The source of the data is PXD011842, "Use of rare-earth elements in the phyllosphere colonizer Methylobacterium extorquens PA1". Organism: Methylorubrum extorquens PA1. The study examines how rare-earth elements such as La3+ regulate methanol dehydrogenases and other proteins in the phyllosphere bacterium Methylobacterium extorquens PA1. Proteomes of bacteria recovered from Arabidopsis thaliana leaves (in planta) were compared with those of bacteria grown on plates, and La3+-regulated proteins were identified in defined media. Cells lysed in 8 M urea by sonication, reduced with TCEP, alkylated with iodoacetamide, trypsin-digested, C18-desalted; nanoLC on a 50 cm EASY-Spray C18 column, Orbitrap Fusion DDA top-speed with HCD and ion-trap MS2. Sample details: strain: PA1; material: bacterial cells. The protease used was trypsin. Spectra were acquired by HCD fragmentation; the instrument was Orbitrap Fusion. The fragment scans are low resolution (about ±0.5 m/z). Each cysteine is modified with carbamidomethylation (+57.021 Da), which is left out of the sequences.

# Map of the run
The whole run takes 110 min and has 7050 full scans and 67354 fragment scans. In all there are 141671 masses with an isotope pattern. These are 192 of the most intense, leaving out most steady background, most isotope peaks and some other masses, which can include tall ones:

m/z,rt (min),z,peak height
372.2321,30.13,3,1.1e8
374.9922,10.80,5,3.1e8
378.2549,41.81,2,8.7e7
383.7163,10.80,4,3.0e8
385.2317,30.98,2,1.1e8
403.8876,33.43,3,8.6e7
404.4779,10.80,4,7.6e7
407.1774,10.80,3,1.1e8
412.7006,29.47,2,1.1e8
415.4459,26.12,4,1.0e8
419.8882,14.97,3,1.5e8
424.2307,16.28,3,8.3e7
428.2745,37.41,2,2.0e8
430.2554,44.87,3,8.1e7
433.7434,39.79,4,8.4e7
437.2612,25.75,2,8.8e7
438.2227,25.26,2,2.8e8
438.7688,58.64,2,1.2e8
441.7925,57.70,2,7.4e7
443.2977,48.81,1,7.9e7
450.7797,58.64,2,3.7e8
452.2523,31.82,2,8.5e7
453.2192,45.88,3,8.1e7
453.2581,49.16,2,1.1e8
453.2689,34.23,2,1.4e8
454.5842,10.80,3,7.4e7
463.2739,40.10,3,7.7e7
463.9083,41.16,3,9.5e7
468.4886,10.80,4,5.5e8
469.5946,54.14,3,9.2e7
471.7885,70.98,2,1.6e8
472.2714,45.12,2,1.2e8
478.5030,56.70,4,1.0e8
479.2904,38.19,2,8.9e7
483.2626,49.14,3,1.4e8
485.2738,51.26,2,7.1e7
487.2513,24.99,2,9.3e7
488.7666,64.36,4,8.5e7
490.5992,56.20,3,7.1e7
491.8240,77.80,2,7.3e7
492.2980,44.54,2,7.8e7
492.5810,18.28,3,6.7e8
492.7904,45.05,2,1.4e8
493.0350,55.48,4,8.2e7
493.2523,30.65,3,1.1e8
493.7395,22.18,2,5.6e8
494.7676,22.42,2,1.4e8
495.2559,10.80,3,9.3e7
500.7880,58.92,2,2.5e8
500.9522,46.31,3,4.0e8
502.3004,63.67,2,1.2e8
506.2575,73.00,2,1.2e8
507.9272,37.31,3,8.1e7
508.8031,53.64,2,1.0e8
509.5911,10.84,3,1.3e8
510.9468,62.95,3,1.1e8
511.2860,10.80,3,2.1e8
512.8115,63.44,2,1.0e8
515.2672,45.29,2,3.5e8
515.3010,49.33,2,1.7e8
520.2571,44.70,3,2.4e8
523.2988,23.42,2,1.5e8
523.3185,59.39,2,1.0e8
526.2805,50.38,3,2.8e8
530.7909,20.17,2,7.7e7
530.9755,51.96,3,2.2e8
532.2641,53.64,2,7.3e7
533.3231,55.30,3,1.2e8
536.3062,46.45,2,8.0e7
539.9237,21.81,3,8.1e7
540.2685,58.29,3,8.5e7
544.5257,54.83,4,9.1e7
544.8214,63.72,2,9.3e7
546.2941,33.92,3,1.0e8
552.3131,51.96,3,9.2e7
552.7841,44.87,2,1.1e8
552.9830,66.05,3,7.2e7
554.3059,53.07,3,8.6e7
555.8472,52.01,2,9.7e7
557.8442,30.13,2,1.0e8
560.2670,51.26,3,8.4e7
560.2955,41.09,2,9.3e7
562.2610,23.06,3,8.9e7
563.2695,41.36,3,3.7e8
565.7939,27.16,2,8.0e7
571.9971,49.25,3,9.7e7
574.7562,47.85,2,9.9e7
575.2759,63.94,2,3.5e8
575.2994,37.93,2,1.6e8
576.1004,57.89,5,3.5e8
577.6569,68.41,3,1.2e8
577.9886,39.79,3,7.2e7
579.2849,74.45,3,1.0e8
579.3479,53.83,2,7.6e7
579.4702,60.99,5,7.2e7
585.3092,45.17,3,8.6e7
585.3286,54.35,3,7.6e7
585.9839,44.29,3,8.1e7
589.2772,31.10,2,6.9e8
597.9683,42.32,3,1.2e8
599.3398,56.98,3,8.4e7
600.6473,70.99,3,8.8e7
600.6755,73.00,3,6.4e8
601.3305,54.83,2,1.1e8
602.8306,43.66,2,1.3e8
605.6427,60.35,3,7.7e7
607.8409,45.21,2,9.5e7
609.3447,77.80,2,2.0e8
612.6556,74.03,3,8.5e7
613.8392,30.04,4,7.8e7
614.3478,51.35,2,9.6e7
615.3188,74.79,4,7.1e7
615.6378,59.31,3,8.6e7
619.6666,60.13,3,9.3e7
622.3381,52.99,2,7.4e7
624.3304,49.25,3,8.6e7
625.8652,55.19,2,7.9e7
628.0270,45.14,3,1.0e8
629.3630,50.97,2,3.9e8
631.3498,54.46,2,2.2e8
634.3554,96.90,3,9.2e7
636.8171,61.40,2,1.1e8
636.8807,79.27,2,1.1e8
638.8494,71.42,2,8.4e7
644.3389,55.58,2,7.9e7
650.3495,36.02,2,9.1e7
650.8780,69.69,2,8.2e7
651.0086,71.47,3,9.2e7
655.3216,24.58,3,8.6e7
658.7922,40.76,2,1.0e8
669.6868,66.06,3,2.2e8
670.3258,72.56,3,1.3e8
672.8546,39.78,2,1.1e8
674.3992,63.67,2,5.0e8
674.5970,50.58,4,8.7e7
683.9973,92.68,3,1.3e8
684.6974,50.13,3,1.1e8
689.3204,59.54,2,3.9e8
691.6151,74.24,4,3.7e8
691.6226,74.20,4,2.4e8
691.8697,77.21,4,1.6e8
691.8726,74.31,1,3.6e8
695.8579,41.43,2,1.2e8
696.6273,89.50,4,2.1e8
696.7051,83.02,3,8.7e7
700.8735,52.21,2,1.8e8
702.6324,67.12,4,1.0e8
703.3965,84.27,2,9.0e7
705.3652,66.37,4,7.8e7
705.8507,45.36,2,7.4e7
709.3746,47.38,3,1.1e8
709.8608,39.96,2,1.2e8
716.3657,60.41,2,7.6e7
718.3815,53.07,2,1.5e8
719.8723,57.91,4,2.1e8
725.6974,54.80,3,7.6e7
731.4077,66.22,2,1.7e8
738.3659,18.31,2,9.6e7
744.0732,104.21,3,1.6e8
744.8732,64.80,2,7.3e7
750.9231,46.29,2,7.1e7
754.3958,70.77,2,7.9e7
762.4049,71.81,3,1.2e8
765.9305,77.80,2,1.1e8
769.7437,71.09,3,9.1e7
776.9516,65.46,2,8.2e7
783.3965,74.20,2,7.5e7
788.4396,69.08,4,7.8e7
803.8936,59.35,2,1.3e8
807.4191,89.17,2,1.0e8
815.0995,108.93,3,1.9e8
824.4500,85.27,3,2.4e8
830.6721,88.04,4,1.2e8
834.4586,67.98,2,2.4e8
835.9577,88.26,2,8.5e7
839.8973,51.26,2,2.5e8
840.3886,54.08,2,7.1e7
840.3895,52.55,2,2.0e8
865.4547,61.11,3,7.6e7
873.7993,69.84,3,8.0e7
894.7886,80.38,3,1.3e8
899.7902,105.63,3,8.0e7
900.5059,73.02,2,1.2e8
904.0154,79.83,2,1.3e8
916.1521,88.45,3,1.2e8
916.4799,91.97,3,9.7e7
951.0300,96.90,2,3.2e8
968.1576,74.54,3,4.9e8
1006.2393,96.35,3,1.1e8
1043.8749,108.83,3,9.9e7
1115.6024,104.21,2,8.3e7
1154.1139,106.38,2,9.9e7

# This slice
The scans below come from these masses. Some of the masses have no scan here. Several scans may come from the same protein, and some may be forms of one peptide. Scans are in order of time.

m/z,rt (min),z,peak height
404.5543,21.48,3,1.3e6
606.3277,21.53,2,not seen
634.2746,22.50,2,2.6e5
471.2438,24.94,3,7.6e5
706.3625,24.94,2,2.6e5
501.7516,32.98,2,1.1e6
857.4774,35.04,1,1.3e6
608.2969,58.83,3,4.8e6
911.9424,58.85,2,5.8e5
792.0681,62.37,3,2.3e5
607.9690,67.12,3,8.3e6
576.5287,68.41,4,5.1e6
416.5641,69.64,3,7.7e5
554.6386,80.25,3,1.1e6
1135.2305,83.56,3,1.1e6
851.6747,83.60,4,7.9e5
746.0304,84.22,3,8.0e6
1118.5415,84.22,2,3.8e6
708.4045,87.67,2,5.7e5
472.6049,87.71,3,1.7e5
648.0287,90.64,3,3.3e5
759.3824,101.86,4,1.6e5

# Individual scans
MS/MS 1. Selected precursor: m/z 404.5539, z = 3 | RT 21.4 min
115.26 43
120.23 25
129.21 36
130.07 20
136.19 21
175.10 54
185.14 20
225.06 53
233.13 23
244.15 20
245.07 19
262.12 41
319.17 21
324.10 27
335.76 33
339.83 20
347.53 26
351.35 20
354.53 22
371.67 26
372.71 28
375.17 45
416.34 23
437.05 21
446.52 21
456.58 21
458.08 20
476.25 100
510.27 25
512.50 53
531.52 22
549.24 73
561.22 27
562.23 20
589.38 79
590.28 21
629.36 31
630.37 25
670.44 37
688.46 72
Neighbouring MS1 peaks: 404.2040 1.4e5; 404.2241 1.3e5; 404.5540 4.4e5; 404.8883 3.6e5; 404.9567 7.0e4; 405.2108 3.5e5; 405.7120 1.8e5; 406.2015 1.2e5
Best match: GGGQSHVITLSR
How sure: 99%
From: Peptidase M3 (BK022_06555, A0A1S1P7Z5, Methylorubrum extorquens)
Peaks accounted for:
y4	476.25
y5	589.38
y10 2+	549.24
y6	688.46
y1	175.10
y3	375.17
y2	262.12
y9 3+	347.53
b11-H2O 2+	510.27
y5 isotope	590.28
y2-H2O	244.15

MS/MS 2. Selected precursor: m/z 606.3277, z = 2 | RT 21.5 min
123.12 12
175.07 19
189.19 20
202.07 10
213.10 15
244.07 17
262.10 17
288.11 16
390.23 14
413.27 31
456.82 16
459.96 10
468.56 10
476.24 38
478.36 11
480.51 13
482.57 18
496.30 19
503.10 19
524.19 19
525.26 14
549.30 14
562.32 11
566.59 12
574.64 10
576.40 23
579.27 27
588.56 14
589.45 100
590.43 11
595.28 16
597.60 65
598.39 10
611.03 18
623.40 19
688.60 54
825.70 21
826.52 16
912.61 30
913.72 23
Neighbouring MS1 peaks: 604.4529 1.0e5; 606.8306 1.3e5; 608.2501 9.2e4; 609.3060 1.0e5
The same neutral mass as scan 1, in a different charge state and at about the same time. Shared peaks include that scan's y1, y2, y4, y5, y6 and y10 2+.
Best match: GGGQSHVITLSR
How sure: 99%
From: Peptidase M3 (BK022_06555, A0A1S1P7Z5, Methylorubrum extorquens)
Peaks accounted for:
y5	589.45
prec-H2O 2+	597.60
y6	688.60
y4	476.24
y7 2+	413.27
y8	912.61
y7	825.70
b7	623.40
y1	175.07
b6	524.19
y2	262.10
y8 2+	456.82
y10 2+	549.30
y5 isotope	590.43

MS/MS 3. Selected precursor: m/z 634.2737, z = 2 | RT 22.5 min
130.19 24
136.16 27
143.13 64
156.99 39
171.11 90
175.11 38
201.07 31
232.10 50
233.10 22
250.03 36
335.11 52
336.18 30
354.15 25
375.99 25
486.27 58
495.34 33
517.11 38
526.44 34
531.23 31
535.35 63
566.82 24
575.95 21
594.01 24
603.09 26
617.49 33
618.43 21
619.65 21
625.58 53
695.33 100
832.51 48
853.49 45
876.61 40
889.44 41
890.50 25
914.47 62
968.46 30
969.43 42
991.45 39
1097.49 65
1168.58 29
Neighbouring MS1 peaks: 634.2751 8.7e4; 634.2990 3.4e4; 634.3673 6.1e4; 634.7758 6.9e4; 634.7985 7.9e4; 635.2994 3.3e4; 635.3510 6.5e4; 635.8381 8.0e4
Best match: VAEDGTCSICR
How sure: 99%
From: Uncharacterized protein (KEC54_04090, A0AAX3WJ14, Methylorubrum extorquens)
Peaks accounted for:
y5	695.33
b2	171.11
y9	1097.49
a2	143.13
y4	535.35
prec-H2O 2+	625.58
y2	335.11
y7	853.49
y1	175.11
y8	968.46
y10	1168.58
y10-H2O 2+	575.95

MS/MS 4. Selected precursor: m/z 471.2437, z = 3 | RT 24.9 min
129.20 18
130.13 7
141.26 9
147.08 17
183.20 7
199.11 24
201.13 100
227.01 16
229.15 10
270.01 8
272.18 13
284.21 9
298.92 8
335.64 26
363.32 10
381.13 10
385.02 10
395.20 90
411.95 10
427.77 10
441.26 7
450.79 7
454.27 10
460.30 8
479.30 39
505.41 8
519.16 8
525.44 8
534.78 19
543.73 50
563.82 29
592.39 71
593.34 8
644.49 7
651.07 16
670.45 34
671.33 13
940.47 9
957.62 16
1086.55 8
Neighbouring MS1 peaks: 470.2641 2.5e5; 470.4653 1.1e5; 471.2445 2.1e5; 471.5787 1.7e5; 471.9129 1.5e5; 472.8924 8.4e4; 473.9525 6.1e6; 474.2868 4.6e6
Best match: DLPEGTEPGRGGVK
How sure: 90%
From: Peptidase M3 (BK022_06555, A0A1S1P7Z5, Methylorubrum extorquens)
Peaks accounted for:
a2	201.13
y12 3+	395.20
y12 2+	592.39
y11 2+	543.73
y10 2+	479.30
y7	670.45
y7 2+	335.64
y11-H2O 2+	534.78
y1-H2O	129.20
y1	147.08
y10	957.62
y7 isotope	671.33
b2	229.15
y10-NH3	940.47
y11	1086.55
y9 2+	450.79

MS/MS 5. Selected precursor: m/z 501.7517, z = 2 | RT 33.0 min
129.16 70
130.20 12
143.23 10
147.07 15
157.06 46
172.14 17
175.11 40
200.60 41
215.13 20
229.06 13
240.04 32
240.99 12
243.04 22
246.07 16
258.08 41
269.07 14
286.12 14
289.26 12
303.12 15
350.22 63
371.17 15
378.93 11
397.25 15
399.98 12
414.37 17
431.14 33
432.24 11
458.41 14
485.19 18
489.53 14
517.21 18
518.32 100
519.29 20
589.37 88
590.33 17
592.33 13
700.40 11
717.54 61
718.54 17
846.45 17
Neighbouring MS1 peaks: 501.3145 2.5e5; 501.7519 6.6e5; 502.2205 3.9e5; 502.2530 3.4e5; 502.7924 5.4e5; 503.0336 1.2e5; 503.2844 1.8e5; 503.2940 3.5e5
Best match: (carb)-LEQASGQAR
How sure: 90%
From: DUF2076 domain-containing protein (KEC54_16100, A0AAX3WA10, Methylorubrum extorquens)
Peaks accounted for:
y5	518.32
y6	589.37
a1	129.16
y7	717.54
b1	157.06
a2	258.08
y1	175.11
y4	431.14
y5 isotope	519.29
b4	485.19
b3 or y4-NH3	414.37
y7 isotope	718.54
y8	846.45
y6 isotope	590.33
y2	246.07
b3-NH3	397.25
b2	286.12
y2-NH3	229.06
y7-NH3	700.40
y4 isotope	432.24

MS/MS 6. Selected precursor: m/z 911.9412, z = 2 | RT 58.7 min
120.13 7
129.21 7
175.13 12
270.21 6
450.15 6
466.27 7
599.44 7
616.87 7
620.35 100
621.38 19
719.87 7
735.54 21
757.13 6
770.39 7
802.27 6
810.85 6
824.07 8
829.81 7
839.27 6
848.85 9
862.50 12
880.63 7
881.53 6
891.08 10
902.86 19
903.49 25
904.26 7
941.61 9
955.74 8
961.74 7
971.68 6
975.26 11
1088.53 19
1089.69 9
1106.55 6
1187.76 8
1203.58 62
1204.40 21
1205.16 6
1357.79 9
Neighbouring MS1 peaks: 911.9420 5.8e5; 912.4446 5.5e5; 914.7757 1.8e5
Best match: MNSEERDIIN(deam)GIFQR
How sure: 98%
From: DUF2076 domain-containing protein (KEC54_16100, A0AAX3WA10, Methylorubrum extorquens)
Peaks accounted for:
y5	620.35
b10	1203.58
b10 isotope	1204.40
y6	735.54
y5 isotope	621.38
b9	1088.53
prec-H2O 2+	902.86
y1	175.13
b7	862.50
b8	975.26
b9 isotope	1089.69
y10 2+	616.87
F immonium	120.13
y8	961.74
y3	450.15

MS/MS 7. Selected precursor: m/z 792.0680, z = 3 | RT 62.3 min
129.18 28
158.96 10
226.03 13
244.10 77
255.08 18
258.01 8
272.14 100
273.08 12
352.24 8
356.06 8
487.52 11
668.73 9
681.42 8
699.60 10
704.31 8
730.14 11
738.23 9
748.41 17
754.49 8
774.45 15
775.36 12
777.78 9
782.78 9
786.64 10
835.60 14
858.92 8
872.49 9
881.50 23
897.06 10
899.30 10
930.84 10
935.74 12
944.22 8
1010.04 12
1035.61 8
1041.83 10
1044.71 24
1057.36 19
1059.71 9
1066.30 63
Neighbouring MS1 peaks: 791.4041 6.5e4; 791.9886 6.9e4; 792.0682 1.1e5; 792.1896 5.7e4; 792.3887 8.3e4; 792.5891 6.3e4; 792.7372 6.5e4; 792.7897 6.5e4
Best match: no reliable match

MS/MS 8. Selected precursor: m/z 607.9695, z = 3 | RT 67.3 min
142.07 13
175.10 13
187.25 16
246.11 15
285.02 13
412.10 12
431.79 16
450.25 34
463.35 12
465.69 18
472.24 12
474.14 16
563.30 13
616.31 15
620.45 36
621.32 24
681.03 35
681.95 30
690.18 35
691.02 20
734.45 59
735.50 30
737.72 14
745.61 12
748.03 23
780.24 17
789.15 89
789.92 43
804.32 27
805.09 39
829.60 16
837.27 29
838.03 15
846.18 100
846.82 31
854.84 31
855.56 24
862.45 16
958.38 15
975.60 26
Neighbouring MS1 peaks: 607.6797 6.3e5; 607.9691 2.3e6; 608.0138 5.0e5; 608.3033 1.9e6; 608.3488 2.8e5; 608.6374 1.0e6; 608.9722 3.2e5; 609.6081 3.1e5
Relative to scan 6, the neutral mass is about 0.98 Da lighter. Shared peaks include that scan's b7, b8, y1, y3 and y5.
Best match: MNSEERDIINGIFQR
How sure: 99%
From: DUF2076 domain-containing protein (KEC54_16100, A0AAX3WA10, Methylorubrum extorquens)
Peaks accounted for:
y14 2+	846.18
y13 2+	789.15
y6	734.45
y5	620.45
y11 2+	681.03
y3	450.25
y6 isotope	735.50
b8	975.60
b7 2+	431.79
b7	862.45
b2	246.11
y10 2+	616.31
a5 or y4	563.30
y1	175.10
y12 2+	745.61

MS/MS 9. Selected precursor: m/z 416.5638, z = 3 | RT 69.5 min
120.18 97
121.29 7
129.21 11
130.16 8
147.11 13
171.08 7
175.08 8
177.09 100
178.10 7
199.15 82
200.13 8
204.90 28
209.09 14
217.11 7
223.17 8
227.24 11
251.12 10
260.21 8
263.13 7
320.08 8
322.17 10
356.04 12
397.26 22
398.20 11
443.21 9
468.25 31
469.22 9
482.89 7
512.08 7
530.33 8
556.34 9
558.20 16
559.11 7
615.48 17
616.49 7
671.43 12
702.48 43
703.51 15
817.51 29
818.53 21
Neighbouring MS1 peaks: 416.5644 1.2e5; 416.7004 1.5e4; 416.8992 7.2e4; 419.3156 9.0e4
Best match: LLGFDSFAHLK
How sure: 99%
From: Peptidase M3 (BK022_06555, A0A1S1P7Z5, Methylorubrum extorquens)
Peaks accounted for:
F immonium	120.18
a2 or y3 2+	199.15
y6	702.48
y4	468.25
y7	817.51
y3	397.26
y5	615.48
y6 isotope	703.51
y1	147.11
b2	227.24
y1-H2O	129.21
y4 isotope	469.22
y2	260.21
y8 2+	482.89
y5 isotope	616.49

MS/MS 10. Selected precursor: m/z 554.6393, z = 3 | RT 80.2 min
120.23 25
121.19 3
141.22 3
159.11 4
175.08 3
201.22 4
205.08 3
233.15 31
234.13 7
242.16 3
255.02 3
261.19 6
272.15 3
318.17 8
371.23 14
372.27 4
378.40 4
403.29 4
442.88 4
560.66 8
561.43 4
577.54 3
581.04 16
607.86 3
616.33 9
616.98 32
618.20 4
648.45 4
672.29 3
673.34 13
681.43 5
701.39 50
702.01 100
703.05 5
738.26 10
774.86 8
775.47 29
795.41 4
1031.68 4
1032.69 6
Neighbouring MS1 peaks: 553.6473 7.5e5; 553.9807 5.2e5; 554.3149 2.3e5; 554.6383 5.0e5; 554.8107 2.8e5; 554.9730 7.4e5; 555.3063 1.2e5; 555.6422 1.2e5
Best match: LFGLAFEELRDVPR
How sure: 99%
From: Peptidase M3 (BK022_06555, A0A1S1P7Z5, Methylorubrum extorquens)
Peaks accounted for:
y12 2+	701.39
a2	233.15
F immonium	120.23
y9 2+	581.04
y3	371.23
y11 2+	673.34
y6-NH3	738.26
y10 2+	616.33
b3	318.17
y13 2+	774.86
b2	261.19
a4	403.29
y7 2+	442.88
y6 2+	378.40
y3 isotope	372.27
y1	175.08
y2	272.15

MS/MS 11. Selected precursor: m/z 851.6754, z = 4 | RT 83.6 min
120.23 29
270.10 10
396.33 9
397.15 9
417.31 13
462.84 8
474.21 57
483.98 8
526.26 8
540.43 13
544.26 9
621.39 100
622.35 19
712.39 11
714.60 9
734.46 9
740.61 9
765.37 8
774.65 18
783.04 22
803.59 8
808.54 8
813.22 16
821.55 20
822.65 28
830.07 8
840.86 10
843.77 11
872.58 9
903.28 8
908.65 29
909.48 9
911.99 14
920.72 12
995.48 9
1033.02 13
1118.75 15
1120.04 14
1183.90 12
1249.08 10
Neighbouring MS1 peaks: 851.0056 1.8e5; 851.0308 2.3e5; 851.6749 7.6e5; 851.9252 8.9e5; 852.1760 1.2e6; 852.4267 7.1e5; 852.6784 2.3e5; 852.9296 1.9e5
Best match: SLNQQLEQAREQAQSQPAGGGGFLSSIFGGGQR
How sure: 90%
From: DUF2076 domain-containing protein (KEC54_16100, A0AAX3WA10, Methylorubrum extorquens)
Peaks accounted for:
y6	621.39
y5	474.21
y9	908.65
F immonium	120.23
y17 2+	783.04
y8	821.55
y6 isotope	622.35
b14 2+	813.22
y23 2+ or b22 2+	1118.75
y4	417.31
b19 2+	1033.02
b16 2+	920.72
b24 2+	1249.08
y7	734.46
b9-NH3 or b18-H2O 2+	995.48
y9 isotope	909.48
y8-H2O	803.59

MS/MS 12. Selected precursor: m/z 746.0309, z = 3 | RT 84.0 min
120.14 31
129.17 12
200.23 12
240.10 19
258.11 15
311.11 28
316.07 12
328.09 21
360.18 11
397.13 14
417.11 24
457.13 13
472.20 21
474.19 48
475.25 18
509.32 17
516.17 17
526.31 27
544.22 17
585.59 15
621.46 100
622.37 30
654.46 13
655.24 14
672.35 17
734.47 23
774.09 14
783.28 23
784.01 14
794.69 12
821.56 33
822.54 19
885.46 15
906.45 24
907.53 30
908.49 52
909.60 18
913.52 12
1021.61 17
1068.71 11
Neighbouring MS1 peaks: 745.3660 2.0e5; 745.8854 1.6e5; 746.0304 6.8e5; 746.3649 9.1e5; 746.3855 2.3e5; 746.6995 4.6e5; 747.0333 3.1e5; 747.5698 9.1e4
Against scan 11, the neutral mass is about 1167.60 Da lighter. The peaks in common include that scan's y4, y5, y6, y8, y9 and y17 2+.
Best match: EQAQSQPAGGGGFLSSIFGGGQR
How sure: 99%
From: DUF2076 domain-containing protein (KEC54_16100, A0AAX3WA10, Methylorubrum extorquens)
Peaks accounted for:
y6	621.46
y9	908.49
y5	474.19
y8	821.56
F immonium	120.14
y6 isotope	622.37
b3-H2O or y6 2+	311.11
y4	417.11
y17 2+	783.28
y7 or y16 2+	734.47
b2-H2O	240.10
y8 isotope	822.54
y5 isotope	475.25
y9 isotope	909.60
b5	544.22
b6	672.35
y10	1021.61
b2	258.11
b6-NH3	655.24
y17-H2O 2+	774.09
b6-H2O	654.46
b4	457.13
b12	1068.71
y3	360.18

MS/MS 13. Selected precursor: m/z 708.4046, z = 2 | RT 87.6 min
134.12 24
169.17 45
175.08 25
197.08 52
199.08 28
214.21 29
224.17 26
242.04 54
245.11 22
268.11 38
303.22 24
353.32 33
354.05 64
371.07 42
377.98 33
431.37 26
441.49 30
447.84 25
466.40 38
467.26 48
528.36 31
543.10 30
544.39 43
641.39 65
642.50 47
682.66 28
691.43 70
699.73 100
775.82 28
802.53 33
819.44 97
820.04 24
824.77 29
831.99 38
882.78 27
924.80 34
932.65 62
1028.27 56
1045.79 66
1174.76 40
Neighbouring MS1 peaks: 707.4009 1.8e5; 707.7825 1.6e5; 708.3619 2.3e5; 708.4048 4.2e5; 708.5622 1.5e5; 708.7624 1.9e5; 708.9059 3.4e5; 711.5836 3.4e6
Best match: QLELLQFIQQR
How sure: 99%
From: LexA repressor (lexA, A0AAX3WH31, Methylorubrum extorquens)
Peaks accounted for:
prec-H2O 2+	699.73
y6	819.44
y5	691.43
y8	1045.79
y7	932.65
b2	242.04
b4-NH3 or y7 2+	467.26
y4	544.39
b3	371.07
y9	1174.76
b4-H2O	466.40
b3-H2O	353.32
a2	214.21
b2-H2O	224.17
y3	431.37
y1	175.08
y2	303.22

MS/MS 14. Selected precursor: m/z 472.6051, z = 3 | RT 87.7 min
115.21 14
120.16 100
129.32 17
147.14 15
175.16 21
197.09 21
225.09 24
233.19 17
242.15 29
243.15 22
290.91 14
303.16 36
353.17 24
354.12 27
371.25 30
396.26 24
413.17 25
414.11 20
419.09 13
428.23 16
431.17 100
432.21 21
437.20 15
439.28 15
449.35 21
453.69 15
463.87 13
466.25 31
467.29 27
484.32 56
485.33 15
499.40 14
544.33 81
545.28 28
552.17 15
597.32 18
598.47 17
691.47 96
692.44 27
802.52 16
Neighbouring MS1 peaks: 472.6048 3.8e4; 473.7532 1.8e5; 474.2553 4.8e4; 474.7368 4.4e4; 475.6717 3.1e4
The same neutral mass as scan 13, in a different charge state and at about the same time. Recurring here: scan 13's b2, b3, y1, y2, y3, y4 and y5.
Best match: QLELLQFIQQR
How sure: 99%
From: LexA repressor (lexA, A0AAX3WH31, Methylorubrum extorquens)
Peaks accounted for:
y3	431.17
F immonium	120.16
y5	691.47
y4	544.33
b4	484.32
y2	303.16
b3	371.25
b2	242.15
y4 isotope	545.28
b3-NH3 or b6-H2O 2+	354.12
y5 isotope	692.44
b2-NH3	225.09
b3-H2O	353.17
y3 isotope	432.21
y1	175.16
b5	597.32
b4 isotope	485.33

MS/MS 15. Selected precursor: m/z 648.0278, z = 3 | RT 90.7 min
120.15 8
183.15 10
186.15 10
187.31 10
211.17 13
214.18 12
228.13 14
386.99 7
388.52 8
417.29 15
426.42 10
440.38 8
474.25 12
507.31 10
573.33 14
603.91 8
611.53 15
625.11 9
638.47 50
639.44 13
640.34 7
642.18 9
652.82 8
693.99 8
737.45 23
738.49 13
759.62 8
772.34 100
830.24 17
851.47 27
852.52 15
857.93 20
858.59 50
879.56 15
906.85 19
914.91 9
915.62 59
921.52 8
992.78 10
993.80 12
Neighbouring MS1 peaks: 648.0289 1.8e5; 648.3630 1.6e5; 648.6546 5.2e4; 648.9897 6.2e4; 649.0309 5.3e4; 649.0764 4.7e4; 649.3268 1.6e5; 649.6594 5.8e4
Best match: LNGDIRPIIVNVMNFAR
How sure: 99%
From: Peptidase M3 (BK022_06555, A0A1S1P7Z5, Methylorubrum extorquens)
Peaks accounted for:
y13 2+	772.34
y5	638.47
y7	851.47
y6	737.45
y15 2+	857.93
b8	879.56
y7 isotope	852.52
b2	228.13
y5 isotope	639.44
b2-NH3	211.17
y4	507.31
b9	992.78
y7 2+	426.42
prec-H2O 3+	642.18
y16 2+	914.91
F immonium	120.15
b12 2+	652.82
b8 2+	440.38

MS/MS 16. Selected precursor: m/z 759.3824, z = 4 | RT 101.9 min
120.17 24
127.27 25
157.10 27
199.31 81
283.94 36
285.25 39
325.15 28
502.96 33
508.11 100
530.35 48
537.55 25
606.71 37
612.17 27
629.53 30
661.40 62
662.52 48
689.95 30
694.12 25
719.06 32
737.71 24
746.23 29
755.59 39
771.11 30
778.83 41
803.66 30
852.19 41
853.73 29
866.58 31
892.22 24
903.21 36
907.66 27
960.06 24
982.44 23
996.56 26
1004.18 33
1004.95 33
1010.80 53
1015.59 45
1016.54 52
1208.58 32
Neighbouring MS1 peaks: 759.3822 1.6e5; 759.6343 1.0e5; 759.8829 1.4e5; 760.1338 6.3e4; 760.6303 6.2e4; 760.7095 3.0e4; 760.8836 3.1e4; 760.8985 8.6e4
Best match: LLGFDSFAHLKLDDTMAGSPDAAMELLR
How sure: 60%
From: Peptidase M3 (BK022_06555, A0A1S1P7Z5, Methylorubrum extorquens), if the peptide is right
Peaks accounted for:
a2	199.31
y5	661.40
b19 2+	1010.80
y4	530.35
y9	1015.59
b16 2+	903.21
y7	803.66
y1-H2O	157.10
F immonium	120.17

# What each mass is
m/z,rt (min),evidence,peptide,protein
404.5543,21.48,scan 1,GGGQSHVITLSR,Peptidase M3 (A0A1S1P7Z5)
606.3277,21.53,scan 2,GGGQSHVITLSR,Peptidase M3 (A0A1S1P7Z5)
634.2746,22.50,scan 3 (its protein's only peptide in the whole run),VAEDGTCSICR,Uncharacterized protein (A0AAX3WJ14) (rests on one peptide)
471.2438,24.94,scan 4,DLPEGTEPGRGGVK,Peptidase M3 (A0A1S1P7Z5)
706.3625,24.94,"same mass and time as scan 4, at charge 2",DLPEGTEPGRGGVK,Peptidase M3 (A0A1S1P7Z5)
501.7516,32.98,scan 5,(carb)-LEQASGQAR,DUF2076 domain-containing protein (A0AAX3WA10)
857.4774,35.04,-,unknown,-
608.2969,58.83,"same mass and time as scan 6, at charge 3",MNSEERDIIN(deam)GIFQR,DUF2076 domain-containing protein (A0AAX3WA10)
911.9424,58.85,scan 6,MNSEERDIIN(deam)GIFQR,DUF2076 domain-containing protein (A0AAX3WA10)
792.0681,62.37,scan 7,unknown,-
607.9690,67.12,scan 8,MNSEERDIINGIFQR,DUF2076 domain-containing protein (A0AAX3WA10)
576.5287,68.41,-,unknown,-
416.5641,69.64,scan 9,LLGFDSFAHLK,Peptidase M3 (A0A1S1P7Z5)
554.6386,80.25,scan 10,LFGLAFEELRDVPR,Peptidase M3 (A0A1S1P7Z5)
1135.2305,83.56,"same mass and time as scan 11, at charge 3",SLNQQLEQAREQAQSQPAGGGGFLSSIFGGGQR,DUF2076 domain-containing protein (A0AAX3WA10)
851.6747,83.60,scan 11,SLNQQLEQAREQAQSQPAGGGGFLSSIFGGGQR,DUF2076 domain-containing protein (A0AAX3WA10)
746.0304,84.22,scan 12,EQAQSQPAGGGGFLSSIFGGGQR,DUF2076 domain-containing protein (A0AAX3WA10)
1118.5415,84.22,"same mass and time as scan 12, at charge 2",EQAQSQPAGGGGFLSSIFGGGQR,DUF2076 domain-containing protein (A0AAX3WA10)
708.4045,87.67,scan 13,QLELLQFIQQR,lexA
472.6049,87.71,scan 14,QLELLQFIQQR,lexA
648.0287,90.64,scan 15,LNGDIRPIIVNVMNFAR,Peptidase M3 (A0A1S1P7Z5)
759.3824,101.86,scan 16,LLGFDSFAHLKLDDTMAGSPDAAMELLR (uncertain),"Peptidase M3 (A0A1S1P7Z5), if the peptide is right"

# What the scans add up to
- Scans 1, 2, 4, 9, 10 and 15: 5 peptides of Peptidase M3 (BK022_06555, A0A1S1P7Z5, Methylorubrum extorquens). These scans cover residues 8-21, 229-240, 292-302, 393-406 and 452-468 of its 699 residues. Scan 16 may belong here too.
- Scans 5, 6, 8, 11 and 12: 4 peptides of DUF2076 domain-containing protein (KEC54_16100, A0AAX3WA10, Methylorubrum extorquens). These scans cover residues 1-24 and 59-91 of its 243 residues.